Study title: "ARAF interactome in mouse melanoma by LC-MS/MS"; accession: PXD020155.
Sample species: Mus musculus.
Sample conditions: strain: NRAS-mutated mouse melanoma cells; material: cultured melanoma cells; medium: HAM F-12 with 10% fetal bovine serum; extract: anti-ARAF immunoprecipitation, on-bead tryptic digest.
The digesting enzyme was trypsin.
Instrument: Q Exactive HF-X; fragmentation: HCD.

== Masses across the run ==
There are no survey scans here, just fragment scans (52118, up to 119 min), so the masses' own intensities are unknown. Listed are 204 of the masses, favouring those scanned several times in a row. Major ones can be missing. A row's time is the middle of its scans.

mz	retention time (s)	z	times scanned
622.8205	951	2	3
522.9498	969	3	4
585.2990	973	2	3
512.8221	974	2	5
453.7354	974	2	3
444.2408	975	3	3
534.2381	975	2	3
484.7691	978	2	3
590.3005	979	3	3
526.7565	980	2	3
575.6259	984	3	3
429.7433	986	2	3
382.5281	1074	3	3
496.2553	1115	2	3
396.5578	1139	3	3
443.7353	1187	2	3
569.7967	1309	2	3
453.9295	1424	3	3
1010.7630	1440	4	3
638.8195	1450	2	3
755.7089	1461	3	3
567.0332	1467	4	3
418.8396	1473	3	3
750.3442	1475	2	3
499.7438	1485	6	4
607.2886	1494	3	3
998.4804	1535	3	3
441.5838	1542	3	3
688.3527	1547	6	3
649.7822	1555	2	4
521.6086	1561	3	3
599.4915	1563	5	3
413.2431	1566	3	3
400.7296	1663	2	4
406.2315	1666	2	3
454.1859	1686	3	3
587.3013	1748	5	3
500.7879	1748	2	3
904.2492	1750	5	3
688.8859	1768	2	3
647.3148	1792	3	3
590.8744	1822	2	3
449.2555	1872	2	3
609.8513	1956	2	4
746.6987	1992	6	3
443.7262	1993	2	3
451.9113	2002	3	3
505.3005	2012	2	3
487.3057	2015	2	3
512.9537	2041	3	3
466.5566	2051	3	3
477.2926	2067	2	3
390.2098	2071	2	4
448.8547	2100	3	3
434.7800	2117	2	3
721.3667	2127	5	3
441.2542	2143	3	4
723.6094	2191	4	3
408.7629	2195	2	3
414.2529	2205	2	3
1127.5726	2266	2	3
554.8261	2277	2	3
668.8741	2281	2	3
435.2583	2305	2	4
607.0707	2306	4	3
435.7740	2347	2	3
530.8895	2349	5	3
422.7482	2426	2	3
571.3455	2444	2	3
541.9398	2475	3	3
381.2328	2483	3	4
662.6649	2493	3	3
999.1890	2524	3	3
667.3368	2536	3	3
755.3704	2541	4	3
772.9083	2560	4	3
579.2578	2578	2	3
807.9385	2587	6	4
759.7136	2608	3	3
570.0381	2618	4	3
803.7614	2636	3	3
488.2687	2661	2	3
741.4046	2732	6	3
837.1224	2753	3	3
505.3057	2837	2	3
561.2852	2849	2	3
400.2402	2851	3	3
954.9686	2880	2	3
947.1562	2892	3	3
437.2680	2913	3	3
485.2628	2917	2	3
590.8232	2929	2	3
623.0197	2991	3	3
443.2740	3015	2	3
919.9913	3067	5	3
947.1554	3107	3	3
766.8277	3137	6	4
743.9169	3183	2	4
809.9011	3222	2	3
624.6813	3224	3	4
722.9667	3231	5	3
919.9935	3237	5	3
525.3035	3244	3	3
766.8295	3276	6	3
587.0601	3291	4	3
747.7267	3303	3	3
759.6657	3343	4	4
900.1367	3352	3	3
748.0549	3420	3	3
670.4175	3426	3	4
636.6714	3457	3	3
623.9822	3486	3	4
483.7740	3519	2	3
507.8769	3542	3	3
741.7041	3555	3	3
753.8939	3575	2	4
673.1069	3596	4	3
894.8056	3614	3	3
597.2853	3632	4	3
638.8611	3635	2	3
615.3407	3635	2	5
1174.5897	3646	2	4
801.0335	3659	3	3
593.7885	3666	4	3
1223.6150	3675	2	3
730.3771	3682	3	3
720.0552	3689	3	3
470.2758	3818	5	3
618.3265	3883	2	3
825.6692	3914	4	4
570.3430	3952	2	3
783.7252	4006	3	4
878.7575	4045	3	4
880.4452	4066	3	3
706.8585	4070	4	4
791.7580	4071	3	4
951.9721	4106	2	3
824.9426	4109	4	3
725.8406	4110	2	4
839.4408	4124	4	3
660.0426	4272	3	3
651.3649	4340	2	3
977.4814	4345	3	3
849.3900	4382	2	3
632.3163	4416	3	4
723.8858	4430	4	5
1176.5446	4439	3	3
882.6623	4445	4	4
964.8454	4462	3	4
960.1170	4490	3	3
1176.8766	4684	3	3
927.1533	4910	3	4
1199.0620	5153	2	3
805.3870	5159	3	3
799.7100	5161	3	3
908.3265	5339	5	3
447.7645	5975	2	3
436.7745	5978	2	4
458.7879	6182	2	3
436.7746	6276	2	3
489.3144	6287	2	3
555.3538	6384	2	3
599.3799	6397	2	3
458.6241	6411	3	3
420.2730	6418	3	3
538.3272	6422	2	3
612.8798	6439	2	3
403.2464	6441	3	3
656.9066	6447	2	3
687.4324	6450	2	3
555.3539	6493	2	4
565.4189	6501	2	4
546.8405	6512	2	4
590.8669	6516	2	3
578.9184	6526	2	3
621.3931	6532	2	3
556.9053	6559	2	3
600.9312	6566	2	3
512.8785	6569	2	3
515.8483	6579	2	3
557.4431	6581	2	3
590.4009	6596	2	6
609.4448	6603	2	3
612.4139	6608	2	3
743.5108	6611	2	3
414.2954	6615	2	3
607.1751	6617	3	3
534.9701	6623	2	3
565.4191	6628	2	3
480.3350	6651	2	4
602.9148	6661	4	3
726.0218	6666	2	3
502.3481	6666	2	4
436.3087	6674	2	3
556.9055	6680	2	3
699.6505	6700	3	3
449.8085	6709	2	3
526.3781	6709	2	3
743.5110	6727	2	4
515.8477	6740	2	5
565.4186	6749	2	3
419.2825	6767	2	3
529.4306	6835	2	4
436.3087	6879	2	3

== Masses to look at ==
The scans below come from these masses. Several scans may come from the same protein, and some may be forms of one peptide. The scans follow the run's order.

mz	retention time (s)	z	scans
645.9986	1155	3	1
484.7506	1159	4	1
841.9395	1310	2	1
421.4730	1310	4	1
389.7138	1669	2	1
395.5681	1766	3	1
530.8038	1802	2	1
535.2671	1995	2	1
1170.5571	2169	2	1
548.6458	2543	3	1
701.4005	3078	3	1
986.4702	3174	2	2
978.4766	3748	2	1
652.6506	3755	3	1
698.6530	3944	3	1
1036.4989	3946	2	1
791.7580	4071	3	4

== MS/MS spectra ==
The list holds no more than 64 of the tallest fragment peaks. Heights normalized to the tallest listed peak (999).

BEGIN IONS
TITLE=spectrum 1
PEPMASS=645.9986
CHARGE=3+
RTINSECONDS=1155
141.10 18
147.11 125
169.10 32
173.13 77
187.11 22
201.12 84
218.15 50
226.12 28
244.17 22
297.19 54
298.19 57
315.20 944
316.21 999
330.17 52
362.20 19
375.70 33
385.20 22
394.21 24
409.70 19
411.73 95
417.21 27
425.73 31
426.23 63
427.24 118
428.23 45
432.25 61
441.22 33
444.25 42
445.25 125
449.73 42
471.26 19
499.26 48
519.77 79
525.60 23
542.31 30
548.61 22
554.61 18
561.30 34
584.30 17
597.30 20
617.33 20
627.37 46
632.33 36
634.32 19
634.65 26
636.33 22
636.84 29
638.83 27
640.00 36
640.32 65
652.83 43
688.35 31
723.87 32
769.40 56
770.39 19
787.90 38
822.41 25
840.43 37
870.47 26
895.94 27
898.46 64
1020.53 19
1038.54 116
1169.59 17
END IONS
Assignments:
ion	m/z
y1 +K	147.11
y3 +SQ	362.20
y5 +AQ	561.30
y6 +A	632.33
y7 +H	769.40
y7++	385.20
y8 +A	840.43
y10 +PT	1038.54
y10++	519.77
y11 +M	1169.59
b5	542.31
b8 +PQM	898.46
b8++	449.73
b11++ +PTA	584.30
b12++ +H	652.83
b13++ +A	688.35
b14++ +A	723.87
b15++ +Q	787.90
y10-H2O	1020.53
b7-NH3++	375.70
b8-NH3++	441.22
a8	870.47
parent-H2O+++	640.00
parent-NH3+++	640.32
Call: GAREKPQMPTAHAAQSQK, probability 99%

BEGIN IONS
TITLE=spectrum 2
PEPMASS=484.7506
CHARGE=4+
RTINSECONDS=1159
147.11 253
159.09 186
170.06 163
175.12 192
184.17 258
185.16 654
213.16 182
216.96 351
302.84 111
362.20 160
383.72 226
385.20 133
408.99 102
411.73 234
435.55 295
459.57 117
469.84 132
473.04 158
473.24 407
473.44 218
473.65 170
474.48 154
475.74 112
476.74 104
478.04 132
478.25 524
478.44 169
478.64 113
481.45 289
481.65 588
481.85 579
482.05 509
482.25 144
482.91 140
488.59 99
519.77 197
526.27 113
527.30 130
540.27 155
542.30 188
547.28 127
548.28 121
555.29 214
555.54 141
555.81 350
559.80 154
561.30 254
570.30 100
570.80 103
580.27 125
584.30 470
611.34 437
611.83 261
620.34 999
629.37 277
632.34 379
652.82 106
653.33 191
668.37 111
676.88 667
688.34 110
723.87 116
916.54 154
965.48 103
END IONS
The same neutral mass as scan 1, in a different charge state and at about the same time. The peaks in common include scan 1's b13++, b14++, y1, y3, y5, y6, y7++ and y10++.
Assignments:
ion	m/z
y1 +K	147.11
y3 +SQ	362.20
y5 +AQ	561.30
y6 +A	632.34
y7++ +H	385.20
y10++ +PTA	519.77
b5	542.30
b11++	584.30
b12++ +H	652.82
b12+++	435.55
b13++ +A	688.34
b14++ +A	723.87
b14+++	482.91
b10-NH3++	540.27
Call: GAREKPQMPTAHAAQSQK, probability 90%

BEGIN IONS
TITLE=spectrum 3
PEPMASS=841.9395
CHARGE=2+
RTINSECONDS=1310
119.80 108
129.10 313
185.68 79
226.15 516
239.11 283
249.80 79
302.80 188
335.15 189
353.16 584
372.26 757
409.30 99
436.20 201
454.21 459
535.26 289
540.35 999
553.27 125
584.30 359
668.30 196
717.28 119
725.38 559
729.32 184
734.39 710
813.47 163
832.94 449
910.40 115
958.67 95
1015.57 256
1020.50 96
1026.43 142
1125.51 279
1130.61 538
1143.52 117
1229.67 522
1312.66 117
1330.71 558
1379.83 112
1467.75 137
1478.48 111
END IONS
Assignments:
ion	m/z
y3 +PKK	372.26
y5 +PA	540.35
y8 +SSV	813.47
y10 +TT	1015.57
y11 +D	1130.61
y12 +V	1229.67
y13 +T	1330.71
y14++ +H	734.39
b3 +SQH	353.16
b4 +T	454.21
b5 +V	553.27
b6 +D	668.30
b11	1143.52
y1-H2O	129.10
y14-H2O++	725.38
b3-H2O	335.15
b4-H2O	436.20
b5-H2O	535.26
b10-H2O	1026.43
b11-H2O	1125.51
parent-H2O++	832.94
int(PK)	226.15
int(HT)	239.11
Call: SQHTVDTTSSVPAPKK, probability 99%

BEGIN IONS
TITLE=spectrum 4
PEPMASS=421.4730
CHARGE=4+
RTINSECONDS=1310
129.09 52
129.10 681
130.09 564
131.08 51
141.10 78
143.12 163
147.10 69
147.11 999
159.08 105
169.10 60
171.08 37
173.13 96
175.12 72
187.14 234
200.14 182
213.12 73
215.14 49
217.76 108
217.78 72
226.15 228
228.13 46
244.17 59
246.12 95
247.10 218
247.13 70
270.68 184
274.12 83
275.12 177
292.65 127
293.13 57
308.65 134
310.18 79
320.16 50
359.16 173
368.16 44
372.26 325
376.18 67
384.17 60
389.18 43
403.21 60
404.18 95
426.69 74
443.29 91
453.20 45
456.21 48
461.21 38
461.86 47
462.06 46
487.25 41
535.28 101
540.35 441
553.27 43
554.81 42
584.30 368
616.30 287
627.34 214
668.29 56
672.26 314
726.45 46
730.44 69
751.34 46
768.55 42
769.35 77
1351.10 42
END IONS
Same neutral mass as scan 3, in a different charge state and at about the same time. Shared peaks include scan 3's b5, b6, y3 and y5.
Assignments:
ion	m/z
y1 +K	147.11
y3 +PK	372.26
y4 +A	443.29
y5 +P	540.35
y5++	270.68
y7 +SV	726.45
b5	553.27
b6 +D	668.29
b7 +T	769.35
y1-H2O	129.10
y1-NH3	130.09
b7-H2O	751.34
b8-H2O++	426.69
Call: SQHTVDTTSSVPAPKK, probability 99%

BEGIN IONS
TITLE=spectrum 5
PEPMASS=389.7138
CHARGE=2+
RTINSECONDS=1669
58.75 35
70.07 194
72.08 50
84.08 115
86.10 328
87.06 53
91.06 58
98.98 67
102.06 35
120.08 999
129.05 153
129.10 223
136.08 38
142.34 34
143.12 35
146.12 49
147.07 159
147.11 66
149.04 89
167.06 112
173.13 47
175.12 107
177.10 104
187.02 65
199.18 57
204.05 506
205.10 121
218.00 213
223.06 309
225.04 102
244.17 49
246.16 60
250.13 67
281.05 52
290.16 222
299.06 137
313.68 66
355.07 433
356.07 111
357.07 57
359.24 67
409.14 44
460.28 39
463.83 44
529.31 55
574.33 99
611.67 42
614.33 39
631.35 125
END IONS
Assignments:
ion	m/z
y1 +R	175.12
y2 +A	246.16
y3 +L	359.24
y4 +T	460.28
y5 +N	574.33
y6 +G	631.35
b2 +FG	205.10
y6-NH3	614.33
a2	177.10
imm L/I	86.10
imm N	87.06
imm F	120.08
Call: FGNTLAR, probability 99%

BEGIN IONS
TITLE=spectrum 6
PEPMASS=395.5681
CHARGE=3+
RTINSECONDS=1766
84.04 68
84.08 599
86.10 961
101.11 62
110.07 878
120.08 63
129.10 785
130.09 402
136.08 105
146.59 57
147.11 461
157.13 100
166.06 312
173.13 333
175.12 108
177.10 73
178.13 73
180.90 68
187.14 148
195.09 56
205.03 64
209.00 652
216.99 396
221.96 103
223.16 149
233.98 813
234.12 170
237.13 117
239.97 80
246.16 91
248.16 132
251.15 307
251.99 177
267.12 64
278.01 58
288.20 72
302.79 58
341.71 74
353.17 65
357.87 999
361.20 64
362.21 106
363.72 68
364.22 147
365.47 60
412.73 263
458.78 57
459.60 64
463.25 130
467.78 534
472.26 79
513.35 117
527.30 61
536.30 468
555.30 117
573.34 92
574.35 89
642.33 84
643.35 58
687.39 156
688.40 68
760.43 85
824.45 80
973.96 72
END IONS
Assignments:
ion	m/z
y1 +K	147.11
y2 +T	248.16
y3 +N	362.21
y5 +LV	574.35
y8++ +GFR	467.78
y9++ +H	536.30
y9+++	357.87
b2 +IH	251.15
y1-H2O	129.10
y1-NH3	130.09
y9-H2O++	527.30
a2	223.16
imm K-NH3	84.08
imm L/I	86.10
imm K	101.11
imm H	110.07
imm F	120.08
Call: IHGFRLVNTK, probability 95%

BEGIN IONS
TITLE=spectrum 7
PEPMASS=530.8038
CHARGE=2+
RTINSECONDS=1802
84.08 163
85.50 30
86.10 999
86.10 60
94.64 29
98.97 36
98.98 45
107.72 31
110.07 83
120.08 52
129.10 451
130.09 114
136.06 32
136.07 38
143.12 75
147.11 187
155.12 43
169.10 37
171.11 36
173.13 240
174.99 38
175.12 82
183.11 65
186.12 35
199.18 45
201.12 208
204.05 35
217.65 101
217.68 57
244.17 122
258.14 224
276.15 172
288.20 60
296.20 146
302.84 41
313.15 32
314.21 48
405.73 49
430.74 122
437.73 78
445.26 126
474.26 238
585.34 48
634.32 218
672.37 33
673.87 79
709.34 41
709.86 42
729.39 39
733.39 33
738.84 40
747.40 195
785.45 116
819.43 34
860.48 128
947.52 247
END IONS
Assignments:
ion	m/z
y1 +K	147.11
y2 +E	276.15
y5 +SRD	634.32
y6 +I	747.40
y7 +L	860.48
y7++	430.74
y8 +S	947.52
y8++	474.26
b2 +IS	201.12
b3 +L	314.21
b7	785.45
y1-H2O	129.10
y1-NH3	130.09
y2-H2O	258.14
y6-H2O	729.39
b2-H2O	183.11
b3-H2O	296.20
a2	173.13
imm K-NH3	84.08
imm L/I	86.10
Call: ISLISRDEK, probability 99%

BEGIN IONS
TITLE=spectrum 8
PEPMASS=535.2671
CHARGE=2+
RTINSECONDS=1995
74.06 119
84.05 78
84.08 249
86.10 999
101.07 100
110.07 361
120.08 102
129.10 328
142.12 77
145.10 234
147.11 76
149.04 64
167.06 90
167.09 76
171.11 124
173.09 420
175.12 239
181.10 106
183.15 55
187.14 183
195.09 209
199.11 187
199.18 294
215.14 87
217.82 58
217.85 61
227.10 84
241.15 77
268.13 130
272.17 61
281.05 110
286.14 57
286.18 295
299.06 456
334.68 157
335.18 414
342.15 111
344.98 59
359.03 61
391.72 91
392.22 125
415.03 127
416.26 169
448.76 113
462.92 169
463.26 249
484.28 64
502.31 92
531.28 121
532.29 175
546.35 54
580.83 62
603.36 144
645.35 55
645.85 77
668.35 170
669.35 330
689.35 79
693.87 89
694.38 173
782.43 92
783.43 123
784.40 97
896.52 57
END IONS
Assignments:
ion	m/z
y1 +R	175.12
b2 +TP	199.11
b2-H2O	181.10
a1	74.06
a2	171.11
imm E-H2O	84.05
imm Q	101.07
Call: TPEPEAAQAR, probability 60%
Probable co-eluting peptide: TALIHDGLAR/2 at m/z 533.80, with b2 173.09, b3 286.18, y4 416.26, y5 531.28, y6 668.35

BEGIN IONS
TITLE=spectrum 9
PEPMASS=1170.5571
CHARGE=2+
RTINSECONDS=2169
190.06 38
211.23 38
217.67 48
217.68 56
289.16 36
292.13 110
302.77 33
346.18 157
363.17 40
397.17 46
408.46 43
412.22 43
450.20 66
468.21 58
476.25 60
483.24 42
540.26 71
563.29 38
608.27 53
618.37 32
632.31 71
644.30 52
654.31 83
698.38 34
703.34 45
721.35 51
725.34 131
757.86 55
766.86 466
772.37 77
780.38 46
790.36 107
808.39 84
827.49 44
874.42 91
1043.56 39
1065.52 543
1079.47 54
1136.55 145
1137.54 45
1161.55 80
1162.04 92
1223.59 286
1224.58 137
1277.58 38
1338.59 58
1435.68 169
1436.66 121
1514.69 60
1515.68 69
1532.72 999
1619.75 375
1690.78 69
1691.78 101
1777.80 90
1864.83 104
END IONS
Assignments:
ion	m/z
y3 +GGR	289.16
y4 +G	346.18
y5 +H	483.24
y6 +G	540.26
y7 +N	654.31
y8 +A	725.34
y12	1065.52
y13 +A	1136.55
y14 +S	1223.59
y15 +D	1338.59
y16 +P	1435.68
y17 +P	1532.72
y17++	766.86
y18 +S	1619.75
y19 +A	1690.78
y20 +S	1777.80
y21 +S	1864.83
b4	476.25
b5 +S	563.29
b7 +SA	721.35
b8 +S	808.39
y17-H2O	1514.69
y17-NH3	1515.68
y17-H2O++	757.86
b6-H2O	632.31
b7-H2O	703.34
b8-H2O	790.36
a8	780.38
parent-H2O++	1161.55
parent-NH3++	1162.04
int(YQ)	292.13
int(AYQ)	363.17
int(SPPD)	397.17
int(PGSVA)	412.22
int(AYQS)	450.20
int(PPDSA)	468.21
y19 isotope	1691.78
Call: IAYQSSASPPDSAPGSVANGHGGGR, probability 99%

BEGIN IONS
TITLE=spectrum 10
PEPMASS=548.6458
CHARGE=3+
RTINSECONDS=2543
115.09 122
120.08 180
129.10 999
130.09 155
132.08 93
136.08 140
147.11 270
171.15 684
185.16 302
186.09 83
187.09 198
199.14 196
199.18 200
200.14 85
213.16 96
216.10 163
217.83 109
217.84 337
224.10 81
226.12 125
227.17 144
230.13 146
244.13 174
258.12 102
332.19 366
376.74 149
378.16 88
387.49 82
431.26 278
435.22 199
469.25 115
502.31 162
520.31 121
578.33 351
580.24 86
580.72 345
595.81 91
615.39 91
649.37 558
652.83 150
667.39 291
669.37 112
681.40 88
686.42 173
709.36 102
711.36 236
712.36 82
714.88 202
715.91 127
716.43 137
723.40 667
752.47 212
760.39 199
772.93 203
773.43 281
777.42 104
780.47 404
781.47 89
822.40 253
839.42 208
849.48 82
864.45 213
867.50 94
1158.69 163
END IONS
Assignments:
ion	m/z
y1 +K	147.11
y3 +GQ	332.19
y4 +V	431.26
y5 +F	578.33
y6 +A	649.37
y7 +Q	777.42
y8 +S	864.45
y14++	723.40
y15++ +V	772.93
b2 +VV	199.14
b7	667.39
b8 +L	780.47
b9 +S	867.50
y1-H2O	129.10
y1-NH3	130.09
y7-NH3	760.39
y14-NH3++	714.88
a2	171.15
a8	752.47
int(GQ)	186.09
int(SQ)	216.10
imm F	120.08
y15++ isotope	773.43
Call: VVTRGPGLSQAFVGQK, probability 99%

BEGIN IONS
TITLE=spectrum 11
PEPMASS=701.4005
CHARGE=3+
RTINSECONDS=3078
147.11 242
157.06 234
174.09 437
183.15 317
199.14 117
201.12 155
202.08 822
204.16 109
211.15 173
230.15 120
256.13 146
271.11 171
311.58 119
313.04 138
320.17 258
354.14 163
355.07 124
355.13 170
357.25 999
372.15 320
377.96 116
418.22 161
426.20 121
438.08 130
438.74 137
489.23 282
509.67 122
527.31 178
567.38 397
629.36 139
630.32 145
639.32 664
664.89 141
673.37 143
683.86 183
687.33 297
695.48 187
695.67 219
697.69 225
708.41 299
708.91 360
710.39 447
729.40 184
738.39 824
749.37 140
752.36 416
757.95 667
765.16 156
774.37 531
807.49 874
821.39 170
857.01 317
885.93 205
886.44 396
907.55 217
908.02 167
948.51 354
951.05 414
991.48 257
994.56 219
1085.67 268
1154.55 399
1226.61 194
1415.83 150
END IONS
Assignments:
ion	m/z
y1 +K	147.11
y3 +PL	357.25
y5 +PI	567.38
y6 +K	695.48
y9 +YNL	1085.67
y11++ +DK	664.89
y12 +S	1415.83
y12++	708.41
y13++ +V	757.95
y14++ +V	807.49
y15++ +V	857.01
y16++ +T	907.55
y17++ +S	951.05
y18++ +S	994.56
b2 +NS	202.08
b5 +STV	489.23
b3-H2O	271.11
b4-H2O	372.15
a2	174.09
int(PI-CO)	183.15
int(VV)	199.14
int(TV)	201.12
int(PI)	211.15
y12++ isotope	708.91
Call: NSSTVVVSDKYNLKPIPLK, probability 99%

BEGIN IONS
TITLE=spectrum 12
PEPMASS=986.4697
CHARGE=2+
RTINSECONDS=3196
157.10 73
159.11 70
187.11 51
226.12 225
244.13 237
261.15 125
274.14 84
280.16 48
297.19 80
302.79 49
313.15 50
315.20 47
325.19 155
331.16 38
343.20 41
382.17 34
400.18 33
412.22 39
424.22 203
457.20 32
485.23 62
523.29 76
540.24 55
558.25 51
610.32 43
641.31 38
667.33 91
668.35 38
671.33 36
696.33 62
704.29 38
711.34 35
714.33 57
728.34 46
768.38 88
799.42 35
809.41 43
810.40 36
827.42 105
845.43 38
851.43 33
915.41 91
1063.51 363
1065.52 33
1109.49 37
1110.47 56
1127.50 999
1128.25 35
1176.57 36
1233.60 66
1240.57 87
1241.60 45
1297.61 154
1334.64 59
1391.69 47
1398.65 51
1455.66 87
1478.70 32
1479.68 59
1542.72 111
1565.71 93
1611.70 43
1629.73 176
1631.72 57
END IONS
Assignments:
ion	m/z
y2 +NK	261.15
y3 +Y	424.22
y4 +V	523.29
y5 +S	610.32
y6 +G	667.33
y7 +T	768.38
y8 +M[Oxidation]	915.41
y10 +PD	1127.50
y11 +L	1240.57
y12 +G	1297.61
y13 +T	1398.65
y14 +G	1455.66
y14++	728.34
y16 +SS	1629.73
b2 +GV	157.10
b3 +S	244.13
b4 +V	343.20
b10	845.43
y8-CH4SO	851.43
y10-CH4SO	1063.51
y10-H2O	1109.49
y10-NH3	1110.47
y12-CH4SO	1233.60
y13-CH4SO	1334.64
b3-H2O	226.12
b4-H2O	325.19
b5-H2O	412.22
b9-H2O	714.33
b10-H2O	827.42
b14-CH4SO	1241.60
a4	315.20
int(VS-CO)	159.11
int(VS)	187.11
int(SVS)	274.14
int(VSSG)	331.16
Call: GVSVSSGTGLPDM[Oxidation]TGSVYNK, probability 99%

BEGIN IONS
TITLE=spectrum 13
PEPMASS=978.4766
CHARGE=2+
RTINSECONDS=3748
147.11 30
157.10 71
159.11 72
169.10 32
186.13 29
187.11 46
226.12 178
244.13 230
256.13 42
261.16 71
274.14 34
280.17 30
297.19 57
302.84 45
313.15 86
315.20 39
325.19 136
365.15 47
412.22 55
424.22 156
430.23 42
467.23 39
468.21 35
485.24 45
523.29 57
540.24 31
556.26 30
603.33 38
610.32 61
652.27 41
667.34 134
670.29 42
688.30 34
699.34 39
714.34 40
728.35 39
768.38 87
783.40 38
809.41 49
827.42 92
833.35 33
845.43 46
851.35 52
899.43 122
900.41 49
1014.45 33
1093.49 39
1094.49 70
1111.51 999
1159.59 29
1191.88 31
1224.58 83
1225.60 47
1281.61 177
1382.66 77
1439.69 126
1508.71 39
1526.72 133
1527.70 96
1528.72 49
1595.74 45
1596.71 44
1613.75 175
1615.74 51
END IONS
Compared with scan 12, the neutral mass is about 15.99 Da lighter. The peaks in common include scan 12's b3, b10, y2, y3, y4, y5, y6 and y7. Moved by the same mass: that scan's y8 to 899.43, y10 to 1111.51, y11 to 1224.58, y12 to 1281.61, y13 to 1382.66.
Assignments:
ion	m/z
y1 +K	147.11
y2 +N	261.16
y3 +Y	424.22
y4 +V	523.29
y5 +S	610.32
y6 +G	667.34
y7 +T	768.38
y8 +M	899.43
y9 +D	1014.45
y10 +P	1111.51
y10++	556.26
y11 +L	1224.58
y12 +G	1281.61
y13 +T	1382.66
y14 +G	1439.69
y15 +S	1526.72
y16 +S	1613.75
y18++ +SV	900.41
b2 +GV	157.10
b3 +S	244.13
b5 +VS	430.23
b10	845.43
y10-H2O	1093.49
y10-NH3	1094.49
y15-H2O	1508.71
y16-H2O	1595.74
y16-NH3	1596.71
b3-H2O	226.12
b4-H2O	325.19
b5-H2O	412.22
b9-H2O	714.34
b10-H2O	827.42
int(VS-CO)	159.11
int(VS-H2O)	169.10
int(VS)	187.11
int(SVS-H2O)	256.13
int(SVS)	274.14
Call: GVSVSSGTGLPDMTGSVYNK, probability 99%

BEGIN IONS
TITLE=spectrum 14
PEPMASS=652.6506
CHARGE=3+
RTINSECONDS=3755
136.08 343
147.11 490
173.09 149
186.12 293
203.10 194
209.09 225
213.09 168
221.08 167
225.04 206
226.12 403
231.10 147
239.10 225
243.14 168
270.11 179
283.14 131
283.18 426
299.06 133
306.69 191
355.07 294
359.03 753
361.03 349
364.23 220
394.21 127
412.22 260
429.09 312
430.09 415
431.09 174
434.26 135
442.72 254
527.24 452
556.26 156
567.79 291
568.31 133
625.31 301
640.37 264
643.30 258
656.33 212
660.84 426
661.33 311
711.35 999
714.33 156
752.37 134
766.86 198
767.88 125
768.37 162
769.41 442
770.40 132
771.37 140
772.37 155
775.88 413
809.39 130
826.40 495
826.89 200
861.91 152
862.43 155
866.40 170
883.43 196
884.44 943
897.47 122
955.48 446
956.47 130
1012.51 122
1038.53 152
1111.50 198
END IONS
The same neutral mass as scan 13, in a different charge state and at about the same time. The peaks in common include that scan's y1, y10 and y10++.
Assignments:
ion	m/z
y1 +K	147.11
y10	1111.50
y10++	556.26
y2-H2O	243.14
b3-H2O	226.12
b5-H2O	412.22
b9-H2O	714.33
imm Y	136.08
Call: GVSVSSGTGLPDMTGSVYNK, probability 60%

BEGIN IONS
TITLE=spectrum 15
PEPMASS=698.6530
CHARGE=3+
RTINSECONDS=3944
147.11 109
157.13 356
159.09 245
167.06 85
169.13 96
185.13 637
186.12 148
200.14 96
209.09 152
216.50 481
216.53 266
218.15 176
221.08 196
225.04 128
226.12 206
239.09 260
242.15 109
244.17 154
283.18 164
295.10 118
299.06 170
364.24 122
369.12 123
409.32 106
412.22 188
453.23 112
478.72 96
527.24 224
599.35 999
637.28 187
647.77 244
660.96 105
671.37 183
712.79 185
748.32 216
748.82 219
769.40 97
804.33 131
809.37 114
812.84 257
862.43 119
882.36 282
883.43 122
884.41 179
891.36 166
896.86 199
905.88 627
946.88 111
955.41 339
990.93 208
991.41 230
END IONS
Assignments:
ion	m/z
y1 +K	147.11
y2 +A	218.15
y7	671.37
y15++	748.32
y16++ +E	812.84
y17++ +W	905.88
y18++ +V	955.41
y18+++	637.28
y19++ +A	990.93
y19+++	660.96
b2 +LA	185.13
y2-H2O	200.14
y16-NH3++	804.33
y17-H2O++	896.86
a2	157.13
int(GLA)	242.15
imm W	159.09
y15++ isotope	748.82
Call: LAVWEAAQNGTDEGPEGLAK with a calcium ion in place of two protons (+37.947 Da) (unlocalised), probability 40%

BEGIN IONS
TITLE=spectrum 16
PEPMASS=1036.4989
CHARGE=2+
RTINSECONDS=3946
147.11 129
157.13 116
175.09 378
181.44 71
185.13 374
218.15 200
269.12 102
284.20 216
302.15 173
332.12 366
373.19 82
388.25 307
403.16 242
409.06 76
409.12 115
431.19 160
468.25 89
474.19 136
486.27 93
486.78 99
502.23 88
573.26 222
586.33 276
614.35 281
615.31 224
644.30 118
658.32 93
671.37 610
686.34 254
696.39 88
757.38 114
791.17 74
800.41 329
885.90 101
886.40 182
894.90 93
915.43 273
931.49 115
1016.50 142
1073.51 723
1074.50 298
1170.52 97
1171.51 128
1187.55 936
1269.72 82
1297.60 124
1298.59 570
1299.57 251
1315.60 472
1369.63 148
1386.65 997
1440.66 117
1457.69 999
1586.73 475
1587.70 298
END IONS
Assignments:
ion	m/z
y1 +K	147.11
y2 +A	218.15
y4 +GL	388.25
y6 +PE	614.35
y7 +G	671.37
y8 +E	800.41
y9 +D	915.43
y10 +T	1016.50
y11 +G	1073.51
y12 +N	1187.55
y13 +Q	1315.60
y13++	658.32
y14 +A	1386.65
y15 +A	1457.69
y16 +E	1586.73
y17++ +W[Oxidation]	894.90
b2 +LA	185.13
b3 +V	284.20
b4 +W[Oxidation]	486.27
b5 +E	615.31
b6 +A	686.34
b7 +A	757.38
y12-NH3	1170.52
y13-H2O	1297.60
y13-NH3	1298.59
y14-NH3	1369.63
y17-H2O++	885.90
y17-NH3++	886.40
b4-H2O	468.25
b14-H2O	1440.66
a2	157.13
int(VW[Oxidation])	302.15
int(W[Oxidation]E)	332.12
int(AVW[Oxidation])	373.19
int(W[Oxidation]EA)	403.16
int(VW[Oxidation]E)	431.19
int(W[Oxidation]EAA)	474.19
int(AVW[Oxidation]E)	502.23
Call: LAVW[Oxidation]EAAQNGTDEGPEGLAK, probability 90%

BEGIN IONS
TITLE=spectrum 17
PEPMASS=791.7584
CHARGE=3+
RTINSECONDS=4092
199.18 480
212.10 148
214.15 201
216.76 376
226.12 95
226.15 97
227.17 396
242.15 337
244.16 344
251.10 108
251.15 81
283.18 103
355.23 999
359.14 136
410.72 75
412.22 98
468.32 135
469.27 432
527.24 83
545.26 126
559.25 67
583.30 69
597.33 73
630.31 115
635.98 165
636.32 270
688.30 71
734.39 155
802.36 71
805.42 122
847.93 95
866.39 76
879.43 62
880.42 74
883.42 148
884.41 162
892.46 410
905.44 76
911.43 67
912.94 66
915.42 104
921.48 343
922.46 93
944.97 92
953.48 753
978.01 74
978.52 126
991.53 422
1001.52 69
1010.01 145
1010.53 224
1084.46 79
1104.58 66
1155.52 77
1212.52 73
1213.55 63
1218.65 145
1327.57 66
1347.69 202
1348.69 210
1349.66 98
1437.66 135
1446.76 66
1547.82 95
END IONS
Assignments:
ion	m/z
y2 +PK	244.16
y4 +PQ	469.27
y5 +Q	597.33
y6 +H	734.39
y7 +A	805.42
y8 +S	892.46
y9 +V	991.53
y11 +NI	1218.65
y12 +E	1347.69
y13 +V	1446.76
y14 +T	1547.82
y15++ +M[Oxidation]	847.93
y17++ +PN	953.48
y18++ +L	1010.01
b2 +LL	227.17
b3 +Q	355.23
b4 +L	468.32
b18++	1001.52
y2-H2O	226.15
y17-CH4SO++	921.48
y17-NH3++	944.97
a2	199.18
int(PN)	212.10
int(LQ-CO)	214.15
int(QP)	226.12
int(LQ)	242.15
int(PNM[Oxidation])	359.14
int(PNM[Oxidation]TV)	559.25
int(PNM[Oxidation]TVE)	688.30
y12 isotope	1348.69
Call: LLQLPNM[Oxidation]TVENIVSAHQPQPK, probability 99%

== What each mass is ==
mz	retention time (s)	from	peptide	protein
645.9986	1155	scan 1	GAREKPQMPTAHAAQSQK	Ubap2
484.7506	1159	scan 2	GAREKPQMPTAHAAQSQK	Ubap2
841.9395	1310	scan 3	SQHTVDTTSSVPAPKK	Ubap2
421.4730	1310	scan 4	SQHTVDTTSSVPAPKK	Ubap2
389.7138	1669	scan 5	FGNTLAR	Parp12
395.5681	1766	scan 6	IHGFRLVNTK	Pan3
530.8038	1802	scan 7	ISLISRDEK	Pan3
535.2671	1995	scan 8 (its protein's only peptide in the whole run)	TPEPEAAQAR (uncertain)	Sowahb, if the peptide is right (rests on one peptide)
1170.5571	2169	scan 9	IAYQSSASPPDSAPGSVANGHGGGR	Ubap2
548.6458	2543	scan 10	VVTRGPGLSQAFVGQK	Flnc
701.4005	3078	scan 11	NSSTVVVSDKYNLKPIPLK	Ppp1r10
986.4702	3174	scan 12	GVSVSSGTGLPDM[Oxidation]TGSVYNK	Ubap2
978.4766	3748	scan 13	GVSVSSGTGLPDMTGSVYNK	Ubap2
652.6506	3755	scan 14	GVSVSSGTGLPDMTGSVYNK (uncertain)	Ubap2, if the peptide is right
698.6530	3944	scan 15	LAVWEAAQNGTDEGPEGLAK with a calcium ion in place of two protons (+37.947 Da); the site is not settled (only a guess)	Ubap2, if the peptide is right
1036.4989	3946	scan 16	LAVW[Oxidation]EAAQNGTDEGPEGLAK	Ubap2
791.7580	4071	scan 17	LLQLPNM[Oxidation]TVENIVSAHQPQPK	Ubap2

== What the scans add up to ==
- Scans 1, 2, 3, 4, 9, 12, 13, 16 and 17: 6 peptides of Ubiquitin-associated protein 2 (Ubap2, Q91VX2). These scans cover residues 12-29, 212-231, 481-501, 627-667 and 1016-1035 of its 1132 residues. Scans 14 and 15 may belong here too.
- Scans 6 and 7: 2 peptides of PAN2-PAN3 deadenylation complex subunit Pan3 (Pan3, Q640Q5). These scans cover residues 523-532 and 850-858 of its 887 residues.